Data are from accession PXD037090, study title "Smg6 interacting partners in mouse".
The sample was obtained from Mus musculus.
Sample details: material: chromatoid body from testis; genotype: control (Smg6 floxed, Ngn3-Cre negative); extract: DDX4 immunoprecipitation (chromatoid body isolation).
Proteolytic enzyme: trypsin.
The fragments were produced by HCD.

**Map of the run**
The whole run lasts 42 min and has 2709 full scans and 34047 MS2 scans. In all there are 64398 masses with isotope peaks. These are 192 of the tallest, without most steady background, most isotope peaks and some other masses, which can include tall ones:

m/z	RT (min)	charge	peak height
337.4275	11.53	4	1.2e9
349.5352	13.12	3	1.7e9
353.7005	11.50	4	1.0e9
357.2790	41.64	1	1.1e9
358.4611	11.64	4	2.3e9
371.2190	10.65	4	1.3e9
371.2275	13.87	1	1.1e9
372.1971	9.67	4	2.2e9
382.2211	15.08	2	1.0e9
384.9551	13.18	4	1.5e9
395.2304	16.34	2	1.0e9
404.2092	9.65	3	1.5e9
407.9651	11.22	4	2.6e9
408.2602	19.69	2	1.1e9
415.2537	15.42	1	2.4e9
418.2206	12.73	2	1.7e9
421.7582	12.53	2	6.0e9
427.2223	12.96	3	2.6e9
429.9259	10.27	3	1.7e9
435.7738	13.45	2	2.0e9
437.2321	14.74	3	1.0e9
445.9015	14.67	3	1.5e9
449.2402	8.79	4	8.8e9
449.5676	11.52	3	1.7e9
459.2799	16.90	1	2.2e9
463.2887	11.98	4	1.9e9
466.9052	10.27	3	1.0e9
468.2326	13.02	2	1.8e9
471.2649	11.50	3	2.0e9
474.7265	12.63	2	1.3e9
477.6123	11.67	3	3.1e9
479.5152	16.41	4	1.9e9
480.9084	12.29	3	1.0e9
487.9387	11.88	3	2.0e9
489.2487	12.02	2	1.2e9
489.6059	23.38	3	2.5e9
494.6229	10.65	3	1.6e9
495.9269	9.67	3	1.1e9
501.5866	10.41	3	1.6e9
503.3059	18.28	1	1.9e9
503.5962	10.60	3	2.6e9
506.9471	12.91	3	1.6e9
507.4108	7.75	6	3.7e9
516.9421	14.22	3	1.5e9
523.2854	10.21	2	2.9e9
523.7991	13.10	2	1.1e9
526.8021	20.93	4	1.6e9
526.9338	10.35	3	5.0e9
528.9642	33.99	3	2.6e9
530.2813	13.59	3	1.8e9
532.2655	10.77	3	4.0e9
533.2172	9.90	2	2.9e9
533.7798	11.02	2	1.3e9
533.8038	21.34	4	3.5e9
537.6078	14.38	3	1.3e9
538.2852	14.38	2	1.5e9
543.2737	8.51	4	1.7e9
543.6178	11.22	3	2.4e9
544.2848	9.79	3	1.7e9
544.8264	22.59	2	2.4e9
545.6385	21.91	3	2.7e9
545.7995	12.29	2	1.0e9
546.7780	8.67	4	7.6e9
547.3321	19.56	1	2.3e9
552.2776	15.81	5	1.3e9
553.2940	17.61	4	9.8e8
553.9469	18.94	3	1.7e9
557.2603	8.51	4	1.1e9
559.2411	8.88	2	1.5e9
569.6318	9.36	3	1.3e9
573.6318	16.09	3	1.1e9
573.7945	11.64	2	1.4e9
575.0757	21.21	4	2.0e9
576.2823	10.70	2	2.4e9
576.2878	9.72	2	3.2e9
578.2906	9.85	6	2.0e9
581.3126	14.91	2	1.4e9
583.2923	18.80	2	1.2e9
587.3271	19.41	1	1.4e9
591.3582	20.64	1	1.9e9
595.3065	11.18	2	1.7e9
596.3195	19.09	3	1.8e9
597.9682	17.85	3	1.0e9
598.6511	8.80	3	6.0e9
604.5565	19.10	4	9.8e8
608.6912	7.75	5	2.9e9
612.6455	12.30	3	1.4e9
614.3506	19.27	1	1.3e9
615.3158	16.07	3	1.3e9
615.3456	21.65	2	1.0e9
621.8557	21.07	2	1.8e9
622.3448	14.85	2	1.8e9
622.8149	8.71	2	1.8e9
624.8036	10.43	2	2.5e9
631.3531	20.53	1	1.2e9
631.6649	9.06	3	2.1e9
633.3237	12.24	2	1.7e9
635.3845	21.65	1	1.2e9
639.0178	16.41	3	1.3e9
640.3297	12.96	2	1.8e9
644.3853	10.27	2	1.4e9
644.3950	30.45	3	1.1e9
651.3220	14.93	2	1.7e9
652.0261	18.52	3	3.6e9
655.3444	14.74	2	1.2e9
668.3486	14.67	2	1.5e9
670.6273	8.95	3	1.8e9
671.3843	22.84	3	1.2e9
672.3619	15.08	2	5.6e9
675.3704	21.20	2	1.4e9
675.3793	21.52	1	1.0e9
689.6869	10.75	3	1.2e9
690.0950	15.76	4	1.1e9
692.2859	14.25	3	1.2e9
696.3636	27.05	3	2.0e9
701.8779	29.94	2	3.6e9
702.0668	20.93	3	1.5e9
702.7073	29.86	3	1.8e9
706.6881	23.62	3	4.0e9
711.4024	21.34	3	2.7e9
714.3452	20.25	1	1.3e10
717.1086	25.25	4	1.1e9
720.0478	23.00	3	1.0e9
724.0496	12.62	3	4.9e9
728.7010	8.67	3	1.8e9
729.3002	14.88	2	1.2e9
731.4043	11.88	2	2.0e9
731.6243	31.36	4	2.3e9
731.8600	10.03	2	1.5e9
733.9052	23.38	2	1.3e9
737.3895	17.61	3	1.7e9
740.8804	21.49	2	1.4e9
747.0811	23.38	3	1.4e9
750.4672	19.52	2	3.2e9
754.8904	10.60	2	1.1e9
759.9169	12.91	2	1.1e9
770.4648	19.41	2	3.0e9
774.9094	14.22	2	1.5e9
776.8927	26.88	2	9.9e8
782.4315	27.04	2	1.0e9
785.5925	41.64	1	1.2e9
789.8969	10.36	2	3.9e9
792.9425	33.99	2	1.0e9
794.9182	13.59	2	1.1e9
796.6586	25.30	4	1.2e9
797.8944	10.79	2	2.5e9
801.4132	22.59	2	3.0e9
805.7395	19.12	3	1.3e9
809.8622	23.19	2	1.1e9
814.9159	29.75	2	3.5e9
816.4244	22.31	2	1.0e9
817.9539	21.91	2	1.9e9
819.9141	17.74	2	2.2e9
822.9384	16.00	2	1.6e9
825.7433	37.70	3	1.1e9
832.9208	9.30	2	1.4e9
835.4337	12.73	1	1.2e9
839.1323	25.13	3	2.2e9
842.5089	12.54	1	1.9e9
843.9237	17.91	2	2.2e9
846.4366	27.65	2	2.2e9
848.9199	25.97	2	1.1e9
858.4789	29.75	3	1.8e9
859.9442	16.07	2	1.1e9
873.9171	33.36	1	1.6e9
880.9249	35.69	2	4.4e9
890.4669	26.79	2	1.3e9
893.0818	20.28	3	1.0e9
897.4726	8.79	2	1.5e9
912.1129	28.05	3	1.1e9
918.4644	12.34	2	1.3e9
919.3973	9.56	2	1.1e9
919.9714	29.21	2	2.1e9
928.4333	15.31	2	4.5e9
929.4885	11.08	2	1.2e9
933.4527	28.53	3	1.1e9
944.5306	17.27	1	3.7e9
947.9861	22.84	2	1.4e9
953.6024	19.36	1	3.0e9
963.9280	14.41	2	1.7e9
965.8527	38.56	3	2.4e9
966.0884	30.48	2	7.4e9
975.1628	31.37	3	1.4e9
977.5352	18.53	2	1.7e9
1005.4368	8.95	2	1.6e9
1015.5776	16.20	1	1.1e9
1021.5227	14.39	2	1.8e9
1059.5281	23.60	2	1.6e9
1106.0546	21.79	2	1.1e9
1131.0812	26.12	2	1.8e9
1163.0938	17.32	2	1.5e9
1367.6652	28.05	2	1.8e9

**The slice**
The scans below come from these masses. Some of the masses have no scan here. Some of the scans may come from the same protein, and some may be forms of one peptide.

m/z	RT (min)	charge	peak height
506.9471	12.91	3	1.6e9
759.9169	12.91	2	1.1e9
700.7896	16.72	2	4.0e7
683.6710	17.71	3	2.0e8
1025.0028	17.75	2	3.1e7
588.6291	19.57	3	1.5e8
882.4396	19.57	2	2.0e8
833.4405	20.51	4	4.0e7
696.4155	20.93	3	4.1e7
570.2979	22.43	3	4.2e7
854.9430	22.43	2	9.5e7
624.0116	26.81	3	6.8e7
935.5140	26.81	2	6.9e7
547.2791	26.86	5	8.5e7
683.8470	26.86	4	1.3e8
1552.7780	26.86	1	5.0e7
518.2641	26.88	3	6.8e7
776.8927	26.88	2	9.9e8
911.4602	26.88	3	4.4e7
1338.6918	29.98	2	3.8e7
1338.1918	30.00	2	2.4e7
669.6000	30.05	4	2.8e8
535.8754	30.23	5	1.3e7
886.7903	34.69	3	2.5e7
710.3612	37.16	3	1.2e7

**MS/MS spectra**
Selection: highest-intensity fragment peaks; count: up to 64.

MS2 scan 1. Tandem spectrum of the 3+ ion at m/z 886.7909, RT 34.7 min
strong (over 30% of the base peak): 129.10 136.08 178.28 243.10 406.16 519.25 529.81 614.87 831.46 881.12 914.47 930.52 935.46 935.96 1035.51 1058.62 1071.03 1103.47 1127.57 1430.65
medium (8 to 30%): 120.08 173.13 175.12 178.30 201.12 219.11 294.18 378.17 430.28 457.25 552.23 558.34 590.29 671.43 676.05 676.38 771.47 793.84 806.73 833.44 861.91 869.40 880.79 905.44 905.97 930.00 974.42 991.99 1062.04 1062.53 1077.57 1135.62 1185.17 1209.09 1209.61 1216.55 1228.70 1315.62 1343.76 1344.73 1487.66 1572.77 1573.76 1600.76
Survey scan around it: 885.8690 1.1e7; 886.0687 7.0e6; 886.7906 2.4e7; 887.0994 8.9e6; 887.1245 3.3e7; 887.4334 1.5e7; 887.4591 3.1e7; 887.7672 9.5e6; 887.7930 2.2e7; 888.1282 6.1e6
Proposed sequence: C(cam)VFQ(-nh3)DRGQELVDGLKVC(cam)LQAALR (confidence 35%); alternatively C(cam)VFQDRGQ(-nh3)ELVDGLKVC(cam)LQAALR (confidence 35%); alternatively something else (confidence 30%)
The doubt is over which residue is modified.
Protein: Piwi-like protein 1 (Piwil1, Q9JMB7), if the peptide is right
Annotated peaks (top candidate): y8 at 930.52, y7 at 831.46, y11^2+ at 614.87, b12 at 1430.65, b9 at 1103.47, y9^2+ at 529.81, parent-NH3^3+ at 881.12, y9 at 1058.62, b16^2+ at 914.47, b14 at 1600.76, b10 at 1216.55, immonium F at 120.08, y1 at 175.12, b11 at 1315.62, y12 at 1343.76, b13 at 1487.66, y6 at 671.43, y5 at 558.34, parent-H2O^3+ at 880.79, b9^2+ at 552.23, b8 at 974.42, a14 M+1 at 1573.76, y4 at 430.28, a14 at 1572.77, y22^3+ at 833.44, b16-NH3^2+ at 905.97, b16-H2O^2+ at 905.44, y8-NH3^2+ at 457.25

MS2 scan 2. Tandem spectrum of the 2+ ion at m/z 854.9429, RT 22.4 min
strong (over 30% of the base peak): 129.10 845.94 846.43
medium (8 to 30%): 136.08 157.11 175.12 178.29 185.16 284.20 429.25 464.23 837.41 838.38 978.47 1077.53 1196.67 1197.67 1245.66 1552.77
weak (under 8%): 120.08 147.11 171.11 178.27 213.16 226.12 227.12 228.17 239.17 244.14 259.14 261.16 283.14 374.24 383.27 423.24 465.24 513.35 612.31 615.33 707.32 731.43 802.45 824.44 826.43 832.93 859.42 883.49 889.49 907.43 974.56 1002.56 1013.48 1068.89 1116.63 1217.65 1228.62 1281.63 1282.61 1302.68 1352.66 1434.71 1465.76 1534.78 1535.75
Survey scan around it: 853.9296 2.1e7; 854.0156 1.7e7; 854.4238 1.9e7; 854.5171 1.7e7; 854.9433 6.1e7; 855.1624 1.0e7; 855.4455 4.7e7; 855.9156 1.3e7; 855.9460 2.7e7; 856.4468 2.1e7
Proposed sequence: RSIAGFVASINEGMTR (confidence 99%)
Protein: Piwi-like protein 1 (Piwil1, Q9JMB7)
Annotated peaks: parent-NH3^2+ at 846.43, parent-H2O^2+ at 845.94, y4 at 464.23, y1 at 175.12, y15 at 1552.77, y10 at 1077.53, b12 at 1245.66, y9 at 978.47, y1-H2O at 157.11, a12 at 1217.65, y2-NH3 at 259.14, b9 at 889.49, b15 at 1534.78, y12 at 1281.63, y13 at 1352.66, int. VA at 171.11, b8 at 802.45, b13 at 1302.68, immonium F at 120.08, y15-NH3 at 1535.75, b2 at 244.14, b7 at 731.43, b11 at 1116.63, b10 at 1002.56, b2-NH3 at 227.12, y14 at 1465.76, y8 at 907.43, y6 at 707.32, b6-NH3 at 615.33, b12-NH3 at 1228.62

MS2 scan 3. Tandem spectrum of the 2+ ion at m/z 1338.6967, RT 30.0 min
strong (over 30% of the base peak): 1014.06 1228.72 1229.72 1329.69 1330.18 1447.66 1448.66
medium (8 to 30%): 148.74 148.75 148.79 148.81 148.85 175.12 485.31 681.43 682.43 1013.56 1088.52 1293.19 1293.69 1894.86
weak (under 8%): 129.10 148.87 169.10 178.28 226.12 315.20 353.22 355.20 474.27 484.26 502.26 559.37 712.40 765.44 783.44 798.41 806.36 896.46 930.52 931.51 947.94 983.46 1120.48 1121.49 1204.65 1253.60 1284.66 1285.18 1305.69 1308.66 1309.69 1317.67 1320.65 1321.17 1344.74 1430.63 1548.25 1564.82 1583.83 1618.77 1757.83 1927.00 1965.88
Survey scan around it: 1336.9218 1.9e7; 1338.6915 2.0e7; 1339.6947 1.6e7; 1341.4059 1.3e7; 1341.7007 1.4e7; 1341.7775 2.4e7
Proposed sequence: C(cam)VFQDRGQELVDGLKVC(cam)LQAALR picked at isotope +1 (confidence 85%); alternatively something else (confidence 15%)
Protein: Piwi-like protein 1 (Piwil1, Q9JMB7)
Annotated peaks: parent-NH3^2+ M+1 at 1330.18, y11 M+1 at 1229.72, y11 at 1228.72, b12 M+1 at 1448.66, y18^2+ M+1 at 1014.06, b12 at 1447.66, parent-NH3^2+ at 1329.69, y18^2+ at 1013.56, y1 at 175.12, b9 M+1 at 1121.49, b6 at 806.36, b9 at 1120.48, y8 at 930.52, b12-NH3 at 1430.63

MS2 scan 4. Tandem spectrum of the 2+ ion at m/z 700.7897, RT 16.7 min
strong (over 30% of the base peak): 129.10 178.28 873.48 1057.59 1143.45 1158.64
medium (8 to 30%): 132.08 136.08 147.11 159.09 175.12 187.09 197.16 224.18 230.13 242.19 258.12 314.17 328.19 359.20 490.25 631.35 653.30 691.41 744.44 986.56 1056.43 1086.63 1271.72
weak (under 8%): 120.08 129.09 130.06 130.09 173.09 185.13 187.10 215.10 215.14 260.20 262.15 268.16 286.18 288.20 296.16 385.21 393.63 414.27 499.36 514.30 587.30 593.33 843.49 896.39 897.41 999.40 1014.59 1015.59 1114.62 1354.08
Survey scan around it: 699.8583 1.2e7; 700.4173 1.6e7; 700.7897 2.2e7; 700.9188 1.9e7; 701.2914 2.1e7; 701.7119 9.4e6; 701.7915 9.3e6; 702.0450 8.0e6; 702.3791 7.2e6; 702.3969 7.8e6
Proposed sequence: AWSGCNEYMPSR (confidence 99%)
Protein: Piwi-like protein 1 (Piwil1, Q9JMB7)
Annotated peaks: y10 at 1143.45, y3 at 359.20, a2 at 230.13, y1 at 175.12, b2 at 258.12, y9 at 1056.43, y5 at 653.30, immonium Y at 136.08, y4 at 490.25, immonium W at 159.09, y7 at 896.39, y8 at 999.40, y2 at 262.15

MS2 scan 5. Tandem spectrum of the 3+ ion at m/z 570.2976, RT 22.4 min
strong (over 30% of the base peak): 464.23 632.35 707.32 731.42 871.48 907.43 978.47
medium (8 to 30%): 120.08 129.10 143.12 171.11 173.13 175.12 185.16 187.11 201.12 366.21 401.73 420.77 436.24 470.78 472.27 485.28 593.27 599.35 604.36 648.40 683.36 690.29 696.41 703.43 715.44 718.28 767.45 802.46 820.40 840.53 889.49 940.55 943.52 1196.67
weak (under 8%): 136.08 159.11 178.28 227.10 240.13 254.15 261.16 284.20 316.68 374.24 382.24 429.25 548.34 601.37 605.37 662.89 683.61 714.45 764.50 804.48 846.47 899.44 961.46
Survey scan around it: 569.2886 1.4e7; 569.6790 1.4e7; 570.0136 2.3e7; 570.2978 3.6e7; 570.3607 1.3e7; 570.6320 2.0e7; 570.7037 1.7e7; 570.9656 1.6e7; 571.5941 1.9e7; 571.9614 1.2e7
Same neutral mass as scan 2, at another charge and at about the same time. Recurring here: scan 2's b7, b8, b9, y1, y4, y6, y8 and y9.
Proposed sequence: RSIAGFVASINEGMTR (confidence 99%)
Protein: Piwi-like protein 1 (Piwil1, Q9JMB7)
Annotated peaks: b6 at 632.35, y6 at 707.32, b7 at 731.42, y4 at 464.23, y8 at 907.43, y9 at 978.47, b9-H2O at 871.48, b9 at 889.49, immonium F at 120.08, b8 at 802.46, y5 at 593.27, b5 at 485.28, y7 at 820.40, int. SI-CO at 173.13, b7^2+ at 366.21, a7 at 703.43, int. VA-CO at 143.12, int. VA at 171.11, a6 at 604.36, y1 at 175.12, y6-NH3 at 690.29, b9-H2O^2+ at 436.24, b8^2+ at 401.73, int. SI at 201.12, b6^2+ at 316.68

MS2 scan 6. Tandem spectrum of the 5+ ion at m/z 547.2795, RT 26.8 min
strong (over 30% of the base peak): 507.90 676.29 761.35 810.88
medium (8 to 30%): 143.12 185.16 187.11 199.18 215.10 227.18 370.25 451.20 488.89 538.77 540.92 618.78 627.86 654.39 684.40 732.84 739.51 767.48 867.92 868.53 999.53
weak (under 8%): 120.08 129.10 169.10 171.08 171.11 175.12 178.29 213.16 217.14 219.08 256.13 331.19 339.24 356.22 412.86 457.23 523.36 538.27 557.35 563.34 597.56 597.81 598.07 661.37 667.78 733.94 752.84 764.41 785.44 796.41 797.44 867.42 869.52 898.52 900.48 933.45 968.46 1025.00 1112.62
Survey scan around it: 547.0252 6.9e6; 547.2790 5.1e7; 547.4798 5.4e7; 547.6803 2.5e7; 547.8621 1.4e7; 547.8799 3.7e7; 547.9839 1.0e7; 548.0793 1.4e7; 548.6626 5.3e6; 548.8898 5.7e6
Proposed sequence: VDMPLKLAMIVGIDC(cam)YHDTTAGRR (confidence 99%)
Protein: Piwi-like protein 1 (Piwil1, Q9JMB7)
Annotated peaks: y13^2+ at 761.35, y11^2+ at 676.29, y14^2+ at 810.88, y13^3+ at 507.90, y14^3+ at 540.92, y10^2+ at 618.78, b2 at 215.10, int. GI-CO at 143.12, y12^2+ at 732.84, b9 at 999.53, a2 at 187.11, y9^2+ at 538.77, int. IV-CO at 185.16, y15^2+ M+1 at 867.92, y12^3+ at 488.89, y11^3+ at 451.20, y15^2+ at 867.42, y8^2+ at 457.23, y6 at 661.37, y13-NH3^2+ at 752.84, int. PLK at 339.24, y6^2+ at 331.19, y1 at 175.12, int. PLKLA at 523.36, y21^3+ at 796.41, y11-NH3^2+ at 667.78, y10^3+ at 412.86, int. IV at 213.16, b10 at 1112.62, y17^2+ at 968.46, b5-H2O at 538.27, int. GI at 171.11, y18^2+ at 1025.00

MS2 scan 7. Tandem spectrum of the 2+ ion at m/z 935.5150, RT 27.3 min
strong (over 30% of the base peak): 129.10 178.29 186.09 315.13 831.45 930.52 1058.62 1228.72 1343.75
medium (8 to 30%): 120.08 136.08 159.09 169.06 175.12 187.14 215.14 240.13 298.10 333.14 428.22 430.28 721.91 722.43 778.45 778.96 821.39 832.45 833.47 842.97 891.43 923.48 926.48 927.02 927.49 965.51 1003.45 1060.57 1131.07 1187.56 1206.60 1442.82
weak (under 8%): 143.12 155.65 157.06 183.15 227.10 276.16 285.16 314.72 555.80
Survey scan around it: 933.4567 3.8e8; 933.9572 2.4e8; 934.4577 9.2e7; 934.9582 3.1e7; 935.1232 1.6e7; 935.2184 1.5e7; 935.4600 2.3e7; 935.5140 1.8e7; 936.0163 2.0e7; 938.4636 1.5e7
Proposed sequence: GQELVDGLKVC(cam)LQAALR (confidence 99%)
Protein: Piwi-like protein 1 (Piwil1, Q9JMB7)
Annotated peaks: y11 at 1228.72, y8 at 930.52, b3 at 315.13, y9 at 1058.62, y12 at 1343.75, y7 at 831.45, b2 at 186.09, b4 at 428.22, y1 at 175.12, y15^2+ at 842.97, y13 at 1442.82, y14^2+ M+1 at 778.96, y14^2+ at 778.45, y13^2+ at 721.91, y4 at 430.28, b3-NH3 at 298.10, b2-NH3 at 169.06, b9-NH3 at 923.48

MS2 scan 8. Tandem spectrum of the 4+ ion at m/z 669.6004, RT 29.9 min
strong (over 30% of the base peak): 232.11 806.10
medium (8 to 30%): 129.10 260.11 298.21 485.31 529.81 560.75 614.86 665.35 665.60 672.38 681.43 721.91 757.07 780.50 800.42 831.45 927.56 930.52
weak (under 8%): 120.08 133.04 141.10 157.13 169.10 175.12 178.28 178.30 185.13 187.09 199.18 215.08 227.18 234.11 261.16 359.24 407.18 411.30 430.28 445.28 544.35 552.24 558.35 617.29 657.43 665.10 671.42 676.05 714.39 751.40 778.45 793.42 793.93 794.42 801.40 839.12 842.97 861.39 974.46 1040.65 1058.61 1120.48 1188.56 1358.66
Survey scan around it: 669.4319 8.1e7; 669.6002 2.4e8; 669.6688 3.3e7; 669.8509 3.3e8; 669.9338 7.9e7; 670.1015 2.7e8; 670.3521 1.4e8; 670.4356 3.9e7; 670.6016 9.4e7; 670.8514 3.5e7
Relative to scan 7, the neutral mass is about 805.36 Da heavier. The peaks in common include scan 7's y1, y4, y7, y8, y9, y13^2+, y14^2+ and y15^2+. Shifted by that mass: scan 7's b3 to 1120.48 (b9 here).
Proposed sequence: C(cam)VFQDRGQELVDGLKVC(cam)LQAALR (confidence 99%)
Protein: Piwi-like protein 1 (Piwil1, Q9JMB7)
Annotated peaks: y21^3+ at 806.10, a2 at 232.11, b2 at 260.11, y12^2+ at 672.38, y7 at 831.45, y11^2+ at 614.86, y13^2+ at 721.91, y8 at 930.52, y20^3+ at 757.07, parent-NH3^4+ M+1 at 665.60, b9^2+ at 560.75, parent-NH3^4+ at 665.35, y9^2+ at 529.81, y19^3+ at 714.39, parent-H2O^4+ at 665.10, y22^3+ at 839.12, int. AL at 185.13, y14^2+ at 778.45, a1 at 133.04, y6 at 671.42, y4 at 430.28, y9 at 1058.61, b9 at 1120.48, immonium F at 120.08, y15^2+ at 842.97, int. AL-CO at 157.13, y1 at 175.12, b10^2+ at 617.29, b3 at 407.18, y18^3+ at 676.05, b9-NH3^2+ at 552.24, y3 at 359.24

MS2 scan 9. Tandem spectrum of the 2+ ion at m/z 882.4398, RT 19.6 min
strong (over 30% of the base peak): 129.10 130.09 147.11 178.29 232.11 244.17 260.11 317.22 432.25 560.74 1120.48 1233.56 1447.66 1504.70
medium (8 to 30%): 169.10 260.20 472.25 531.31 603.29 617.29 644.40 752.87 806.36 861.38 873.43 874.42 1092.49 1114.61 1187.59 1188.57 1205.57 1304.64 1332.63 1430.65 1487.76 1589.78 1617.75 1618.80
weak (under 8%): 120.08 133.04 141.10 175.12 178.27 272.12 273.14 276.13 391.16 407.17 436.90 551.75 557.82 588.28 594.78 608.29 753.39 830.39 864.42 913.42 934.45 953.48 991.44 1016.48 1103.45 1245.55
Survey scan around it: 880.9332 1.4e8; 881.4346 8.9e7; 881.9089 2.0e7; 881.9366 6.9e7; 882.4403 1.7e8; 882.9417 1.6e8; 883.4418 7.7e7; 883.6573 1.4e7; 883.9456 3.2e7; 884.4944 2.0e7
Compared with scan 8, the neutral mass is about 911.51 Da lighter. Shared peaks include scan 8's b2, b3, b9, b9^2+ and b10^2+.
Proposed sequence: C(cam)VFQDRGQELVDGLK (confidence 99%)
Protein: Piwi-like protein 1 (Piwil1, Q9JMB7)
Annotated peaks: y3 at 317.22, b12 at 1447.66, a2 at 232.11, y1 at 147.11, b9 at 1120.48, y4 at 432.25, y1-H2O at 129.10, b9^2+ at 560.74, b2 at 260.11, b13 at 1504.70, y1-NH3 at 130.09, b10 at 1233.56, parent-H2O^2+ at 873.43, b11 at 1332.63, a11 at 1304.64, b10^2+ at 617.29, y5 at 531.31, a14 at 1589.78, y2 at 260.20, b14 at 1617.75, y6 at 644.40, b6 at 806.36, a10 at 1205.57, b12-NH3 at 1430.65, y10 at 1114.61, y13-NH3 at 1487.76, a9 at 1092.49, int. VDG at 272.12, b8 at 991.44, y10^2+ at 557.82, immonium F at 120.08, b9-NH3 at 1103.45, b3 at 407.17, b9-H2O^2+ at 551.75, int. FQD at 391.16, int. FQ at 276.13, a1 at 133.04

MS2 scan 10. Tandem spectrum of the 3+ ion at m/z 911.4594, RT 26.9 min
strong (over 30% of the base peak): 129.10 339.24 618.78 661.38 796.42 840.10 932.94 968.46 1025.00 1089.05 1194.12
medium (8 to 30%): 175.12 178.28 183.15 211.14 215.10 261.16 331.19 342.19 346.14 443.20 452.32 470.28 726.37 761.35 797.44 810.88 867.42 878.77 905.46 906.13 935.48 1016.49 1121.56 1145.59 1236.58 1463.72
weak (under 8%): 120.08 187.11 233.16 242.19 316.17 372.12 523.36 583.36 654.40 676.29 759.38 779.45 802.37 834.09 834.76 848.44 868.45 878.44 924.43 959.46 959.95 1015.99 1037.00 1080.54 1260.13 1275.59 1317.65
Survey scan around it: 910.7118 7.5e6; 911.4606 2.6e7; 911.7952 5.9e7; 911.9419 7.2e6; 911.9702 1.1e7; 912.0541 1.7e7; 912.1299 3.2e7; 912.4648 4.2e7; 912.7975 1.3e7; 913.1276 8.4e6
Same neutral mass as scan 6, in a different charge state and at about the same time. Recurring here: that scan's y10^2+, y11^2+, y13^2+, y14^2+, y15^2+, y17^2+, y18^2+ and y21^3+.
Proposed sequence: VDMPLKLAMIVGIDC(cam)YHDTTAGRR (confidence 99%)
Protein: Piwi-like protein 1 (Piwil1, Q9JMB7)
Annotated peaks: y18^2+ at 1025.00, y17^2+ at 968.46, y10^2+ at 618.78, y21^2+ at 1194.12, y19^2+ at 1089.05, y16^2+ at 932.94, y21^3+ at 796.42, y22^3+ at 840.10, int. PLK at 339.24, y6 at 661.38, y15^2+ at 867.42, y1 at 175.12, b2 at 215.10, y20^2+ at 1145.59, int. PL-CO at 183.15, y14^2+ at 810.88, y13^2+ at 761.35, int. PL at 211.14, int. MPL at 342.19, y23^3+ M+1 at 878.77, y18-NH3^2+ at 1016.49, b3 at 346.14, int. PLKL at 452.32, parent-H2O^3+ at 905.46, y6^2+ at 331.19, int. MPLK at 470.28, b4 at 443.20, int. LK at 242.19, y17-NH3^2+ at 959.95, int. PLKLAM at 654.40, b7-H2O at 779.45, y16-NH3^2+ at 924.43, int. LAM at 316.17, y18-H2O^2+ at 1015.99, y19-NH3^2+ at 1080.54, y17-H2O^2+ at 959.46, int. PLKLA at 523.36, y11^2+ at 676.29, y7-NH3 at 759.38, y23^3+ at 878.44, y14-NH3^2+ at 802.37, a2 at 187.11
Apparently also in the isolation window: LFVGGLDWSTTQETLR (2+), giving b2 at 261.16, y7 at 848.44, y8 at 935.48, y9 at 1121.56, y10 at 1236.58, y13 at 1463.72

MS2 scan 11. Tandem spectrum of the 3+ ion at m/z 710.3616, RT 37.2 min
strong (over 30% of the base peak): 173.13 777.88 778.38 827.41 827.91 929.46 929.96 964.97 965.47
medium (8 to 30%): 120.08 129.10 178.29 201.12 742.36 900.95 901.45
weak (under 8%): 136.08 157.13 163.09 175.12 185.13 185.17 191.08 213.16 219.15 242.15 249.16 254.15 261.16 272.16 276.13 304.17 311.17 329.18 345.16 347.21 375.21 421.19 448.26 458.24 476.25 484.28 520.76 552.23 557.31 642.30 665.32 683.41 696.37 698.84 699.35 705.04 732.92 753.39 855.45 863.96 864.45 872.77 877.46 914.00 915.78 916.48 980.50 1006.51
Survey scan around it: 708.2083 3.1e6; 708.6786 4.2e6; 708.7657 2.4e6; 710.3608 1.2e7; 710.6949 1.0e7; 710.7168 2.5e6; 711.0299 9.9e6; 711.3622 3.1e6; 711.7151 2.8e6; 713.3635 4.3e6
Proposed sequence: SIAGFVASINEGMTRWFSR (confidence 90%)
Protein: Piwi-like protein 1 (Piwil1, Q9JMB7)
Annotated peaks: y7-H2O at 965.47, a2 at 173.13, y17^2+ at 964.97, y13^2+ M+1 at 778.38, y16^2+ M+1 at 929.96, y13^2+ at 777.88, y14^2+ M+1 at 827.91, y14^2+ at 827.41, y16^2+ at 929.46, b2 at 201.12, y12^2+ at 742.36, y15^2+ M+1 at 901.45, immonium F at 120.08, y15^2+ at 900.95, b3 at 272.16, int. AGF at 276.13, int. GFV at 304.17, b5-H2O at 458.24, y1 at 175.12, b4-H2O at 311.17, y8^2+ at 520.76, y11^2+ at 698.84, b4 at 329.18, a5 at 448.26, int. IA-CO at 157.13, int. WFS at 421.19, b6-H2O at 557.31, b3-H2O at 254.15, int. IAG at 242.15, y10^2+ at 642.30, int. IA at 185.13, b5 at 476.25

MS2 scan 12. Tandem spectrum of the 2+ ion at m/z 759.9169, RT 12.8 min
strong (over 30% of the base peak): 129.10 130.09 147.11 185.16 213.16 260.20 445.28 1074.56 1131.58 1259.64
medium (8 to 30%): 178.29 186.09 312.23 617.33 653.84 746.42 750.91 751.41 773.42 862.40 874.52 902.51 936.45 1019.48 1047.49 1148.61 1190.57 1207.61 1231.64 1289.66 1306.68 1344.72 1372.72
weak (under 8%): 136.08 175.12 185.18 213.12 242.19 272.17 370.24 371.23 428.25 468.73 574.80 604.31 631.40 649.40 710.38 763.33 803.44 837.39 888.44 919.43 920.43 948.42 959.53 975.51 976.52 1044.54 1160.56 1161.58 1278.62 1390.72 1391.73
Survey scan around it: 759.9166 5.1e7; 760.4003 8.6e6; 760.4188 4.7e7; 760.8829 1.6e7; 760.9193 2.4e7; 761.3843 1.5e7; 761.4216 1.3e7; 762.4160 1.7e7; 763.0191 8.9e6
Proposed sequence: VIVYRDGVGDGQLK (confidence 99%)
Protein: Piwi-like protein 1 (Piwil1, Q9JMB7)
Annotated peaks: a2 at 185.16, b10 at 1074.56, b2 at 213.16, y1 at 147.11, b12 at 1259.64, y1-H2O at 129.10, y2 at 260.20, y4 at 445.28, y1-NH3 at 130.09, b11 at 1131.58, a12 at 1231.64, a13 at 1344.72, y12 at 1306.68, b6 at 746.42, b13 at 1372.72, parent-NH3^2+ at 751.41, b8 at 902.51, y12^2+ at 653.84, y11 at 1207.61, b3 at 312.23, y6 at 617.33, y8 at 773.42, int. GQ at 186.09, a8 at 874.52, parent-H2O^2+ at 750.91, y12-NH3 at 1289.66, y11-NH3 at 1190.57, b9 at 959.53, y2-H2O at 242.19, b7 at 803.44, y13^2+ at 710.38, y9 at 888.44, y3-H2O at 370.24, b5 at 631.40, y11^2+ at 604.31, y4-NH3 at 428.25, y3-NH3 at 371.23, immonium Y at 136.08, y10 at 1044.54

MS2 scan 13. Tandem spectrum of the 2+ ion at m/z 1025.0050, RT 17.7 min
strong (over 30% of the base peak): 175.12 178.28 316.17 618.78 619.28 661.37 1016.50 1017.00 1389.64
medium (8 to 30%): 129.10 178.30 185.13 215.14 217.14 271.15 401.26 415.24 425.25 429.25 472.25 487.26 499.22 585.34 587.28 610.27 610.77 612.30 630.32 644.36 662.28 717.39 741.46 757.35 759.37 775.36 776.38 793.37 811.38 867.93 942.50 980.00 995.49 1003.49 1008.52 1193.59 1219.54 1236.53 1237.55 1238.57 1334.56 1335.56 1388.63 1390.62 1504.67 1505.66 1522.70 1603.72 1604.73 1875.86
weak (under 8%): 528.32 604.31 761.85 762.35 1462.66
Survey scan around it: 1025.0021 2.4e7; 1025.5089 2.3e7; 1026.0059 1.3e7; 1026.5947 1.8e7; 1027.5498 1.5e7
Against scan 10, the neutral mass is about 683.36 Da lighter. The peaks in common include scan 10's y1, y6 and y10^2+.
Proposed sequence: LAMIVGIDC(cam)YHDTTAGRR (confidence 90%)
Protein: Piwi-like protein 1 (Piwil1, Q9JMB7)
Annotated peaks: y10^2+ M+1 at 619.28, y10^2+ at 618.78, y1 at 175.12, b3 at 316.17, y6 at 661.37, b2 at 185.13, int. AMIV at 415.24, b4 at 429.25, y13-NH3 M+1 at 1505.66, a4 at 401.26, y14-NH3 M+1 at 1604.73, b12 at 1388.63, y11-NH3 M+1 at 1335.56, y13-NH3 at 1504.67, y7-NH3 at 759.37, y14-NH3 at 1603.72, b6 at 585.34, y11-NH3 at 1334.56, b5 at 528.32

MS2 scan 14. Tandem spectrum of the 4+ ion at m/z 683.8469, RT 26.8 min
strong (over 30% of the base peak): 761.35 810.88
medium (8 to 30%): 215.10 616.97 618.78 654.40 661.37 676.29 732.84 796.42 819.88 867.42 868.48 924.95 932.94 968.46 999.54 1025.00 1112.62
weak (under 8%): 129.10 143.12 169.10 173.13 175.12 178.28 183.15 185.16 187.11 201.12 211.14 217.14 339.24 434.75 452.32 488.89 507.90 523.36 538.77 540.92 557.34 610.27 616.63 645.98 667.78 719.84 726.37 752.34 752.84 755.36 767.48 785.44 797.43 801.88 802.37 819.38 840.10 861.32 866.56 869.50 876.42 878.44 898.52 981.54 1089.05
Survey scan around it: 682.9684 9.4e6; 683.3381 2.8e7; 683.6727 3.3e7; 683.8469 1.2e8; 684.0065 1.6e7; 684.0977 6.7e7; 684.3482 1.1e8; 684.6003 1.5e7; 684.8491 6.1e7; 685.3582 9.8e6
The same neutral mass as scan 10, in a different charge state and at about the same time. The peaks in common include scan 10's y15^2+, y16^2+, y17^2+, y18^2+, y19^2+, y21^3+, y22^3+ and y23^3+.
Proposed sequence: VDMPLKLAMIVGIDC(cam)YHDTTAGRR (confidence 99%)
Protein: Piwi-like protein 1 (Piwil1, Q9JMB7)
Annotated peaks: y13^2+ at 761.35, y14^2+ at 810.88, b9 at 999.54, y11^2+ at 676.29, y10^2+ at 618.78, y15^2+ at 867.42, y21^3+ at 796.42, b2 at 215.10, y17^2+ at 968.46, b10 at 1112.62, y12^2+ at 732.84, int. PLKLAM at 654.40, y16^2+ at 932.94, y18^2+ at 1025.00, y6 at 661.37, y14^3+ at 540.92, y1 at 175.12, y22^3+ at 840.10, y23^3+ at 878.44, int. PLK at 339.24, y13-NH3^2+ at 752.84, int. PL-CO at 183.15, y13^3+ at 507.90, a2 at 187.11, y14-NH3^2+ at 802.37, int. PL at 211.14, y19^3+ at 726.37, y19^2+ at 1089.05, y12^3+ at 488.89, int. PLKLA at 523.36, y9^2+ at 538.77, b8^2+ at 434.75, y13-H2O^2+ at 752.34, y17^3+ at 645.98, int. PLKL at 452.32, b9-H2O at 981.54, y14-H2O^2+ at 801.88, y10-NH3^2+ at 610.27, y11-NH3^2+ at 667.78

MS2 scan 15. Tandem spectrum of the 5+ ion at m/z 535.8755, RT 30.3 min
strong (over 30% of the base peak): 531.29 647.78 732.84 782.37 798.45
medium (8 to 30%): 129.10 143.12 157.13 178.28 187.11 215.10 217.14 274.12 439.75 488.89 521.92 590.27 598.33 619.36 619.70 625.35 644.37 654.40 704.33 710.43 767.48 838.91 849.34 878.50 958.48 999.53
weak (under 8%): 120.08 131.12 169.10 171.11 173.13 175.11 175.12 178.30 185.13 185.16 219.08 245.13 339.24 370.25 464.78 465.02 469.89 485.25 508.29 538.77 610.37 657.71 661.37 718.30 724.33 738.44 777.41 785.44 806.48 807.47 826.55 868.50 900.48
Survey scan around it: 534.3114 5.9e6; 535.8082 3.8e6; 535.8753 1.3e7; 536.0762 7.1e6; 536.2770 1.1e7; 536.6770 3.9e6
Against scan 10, this peptide measures about 57.02 Da lighter. Shared peaks include that scan's b2, y1 and y6. Shifted by that mass, divided by the ion's charge: that scan's y10^2+ to 590.27, y11^2+ to 647.78, y13^2+ to 732.84, y14^2+ to 782.37, y15^2+ to 838.91.
Proposed sequence: VDMPLKLAMIVGIDCYHDTTAGRR (confidence 99%)
Protein: Piwi-like protein 1 (Piwil1, Q9JMB7)
Annotated peaks: y13^2+ at 732.84, y11^2+ at 647.78, y14^2+ at 782.37, int. GI-CO at 143.12, y10^2+ at 590.27, y13^3+ at 488.89, b2 at 215.10, y12^2+ at 704.33, int. LA-CO at 157.13, int. PLKLAM at 654.40, a2 at 187.11, y14^3+ at 521.92, int. MI-CO at 217.14, b9 at 999.53, y15^2+ at 838.91, b8 at 868.50, y12^3+ at 469.89, int. LA at 185.13, y1 at 175.12, y13-NH3^2+ at 724.33, y21^3+ at 777.41, y6 at 661.37, int. GI at 171.11, int. PLK at 339.24, y9^2+ at 538.77, int. MI at 245.13

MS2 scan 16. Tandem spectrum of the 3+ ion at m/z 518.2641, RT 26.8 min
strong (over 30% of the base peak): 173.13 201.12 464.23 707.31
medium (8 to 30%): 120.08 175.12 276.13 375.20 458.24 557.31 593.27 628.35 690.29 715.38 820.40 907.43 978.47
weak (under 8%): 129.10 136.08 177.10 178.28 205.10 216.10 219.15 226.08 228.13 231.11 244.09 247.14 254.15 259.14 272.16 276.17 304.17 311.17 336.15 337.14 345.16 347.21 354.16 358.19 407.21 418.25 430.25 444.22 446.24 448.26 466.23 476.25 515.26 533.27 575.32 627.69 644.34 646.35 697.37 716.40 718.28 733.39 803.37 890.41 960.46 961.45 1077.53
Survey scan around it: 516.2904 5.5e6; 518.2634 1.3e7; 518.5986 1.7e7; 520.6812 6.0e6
Against scan 5, this peptide measures about 156.10 Da lighter. Recurring here: scan 5's y1, y4, y5, y6, y7, y8 and y9. Shifted by that mass: that scan's b6 to 476.25 (b5 here), b7 to 575.32 (b6 here), b8 to 646.35 (b7 here), b9 to 733.39 (b8 here).
Proposed sequence: SIAGFVASINEGMTR (confidence 99%)
Protein: Piwi-like protein 1 (Piwil1, Q9JMB7)
Annotated peaks: a2 at 173.13, y6 at 707.31, y4 at 464.23, b2 at 201.12, y8 at 907.43, y9 at 978.47, y5 at 593.27, immonium F at 120.08, int. AGF at 276.13, y6-NH3 at 690.29, b6-H2O at 557.31, y7 at 820.40, b5-H2O at 458.24, int. AGFV at 375.20, b7-H2O at 628.35, b8-H2O at 715.38, y1 at 175.12, y2 at 276.17, y9-NH3 at 961.45, y8-NH3 at 890.41, int. GFV at 304.17, y3 at 407.21, b5 at 476.25, b4-H2O at 311.17, int. NE at 244.09, int. FV-CO at 219.15, y7-NH3 at 803.37, b3 at 272.16, b6 at 575.32, a5 at 448.26, int. GF at 205.10, y10 at 1077.53, y9-H2O at 960.46, b7 at 646.35, y6-H2O^2+ at 345.16, int. NE-H2O at 226.08, int. IN at 228.13, y6^2+ at 354.16, y2-NH3 at 259.14, b8 at 733.39, b3-H2O at 254.15, int. NE-CO at 216.10, int. FV at 247.14, int. GF-CO at 177.10

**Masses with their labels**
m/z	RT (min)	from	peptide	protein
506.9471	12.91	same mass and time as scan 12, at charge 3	VIVYRDGVGDGQLK	Piwil1
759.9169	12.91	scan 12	VIVYRDGVGDGQLK	Piwil1
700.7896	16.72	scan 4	AWSGCNEYMPSR	Piwil1
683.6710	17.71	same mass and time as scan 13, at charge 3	LAMIVGIDC(cam)YHDTTAGRR	Piwil1
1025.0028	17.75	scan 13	LAMIVGIDC(cam)YHDTTAGRR	Piwil1
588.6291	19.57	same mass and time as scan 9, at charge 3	C(cam)VFQDRGQELVDGLK	Piwil1
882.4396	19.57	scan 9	C(cam)VFQDRGQELVDGLK	Piwil1
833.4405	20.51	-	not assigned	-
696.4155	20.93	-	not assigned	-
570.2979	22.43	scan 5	RSIAGFVASINEGMTR	Piwil1
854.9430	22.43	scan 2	RSIAGFVASINEGMTR	Piwil1
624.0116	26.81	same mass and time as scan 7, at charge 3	GQELVDGLKVC(cam)LQAALR	Piwil1
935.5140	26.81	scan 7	GQELVDGLKVC(cam)LQAALR	Piwil1
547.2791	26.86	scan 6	VDMPLKLAMIVGIDC(cam)YHDTTAGRR	Piwil1
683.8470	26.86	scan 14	VDMPLKLAMIVGIDC(cam)YHDTTAGRR	Piwil1
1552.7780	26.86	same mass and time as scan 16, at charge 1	SIAGFVASINEGMTR	Piwil1
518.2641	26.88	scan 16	SIAGFVASINEGMTR	Piwil1
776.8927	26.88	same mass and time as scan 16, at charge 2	SIAGFVASINEGMTR	Piwil1
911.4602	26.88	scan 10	VDMPLKLAMIVGIDC(cam)YHDTTAGRR	Piwil1
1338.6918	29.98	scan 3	C(cam)VFQDRGQELVDGLKVC(cam)LQAALR picked at isotope +1	Piwil1
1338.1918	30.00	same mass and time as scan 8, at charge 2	C(cam)VFQDRGQELVDGLKVC(cam)LQAALR	Piwil1
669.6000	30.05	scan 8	C(cam)VFQDRGQELVDGLKVC(cam)LQAALR	Piwil1
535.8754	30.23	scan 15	VDMPLKLAMIVGIDCYHDTTAGRR	Piwil1
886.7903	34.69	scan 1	C(cam)VFQ(-nh3)DRGQELVDGLKVC(cam)LQAALR (only a guess)	Piwil1, if the peptide is right
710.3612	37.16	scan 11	SIAGFVASINEGMTRWFSR	Piwil1

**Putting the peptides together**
- Scans 2, 3, 4, 5, 6, 7, 8, 9, 10, 11, 12, 13, 14, 15 and 16: 10 peptides of Piwi-like protein 1 (Piwil1, Q9JMB7). These scans cover residues 620-711 of its 862 residues. Scan 1 may belong here too.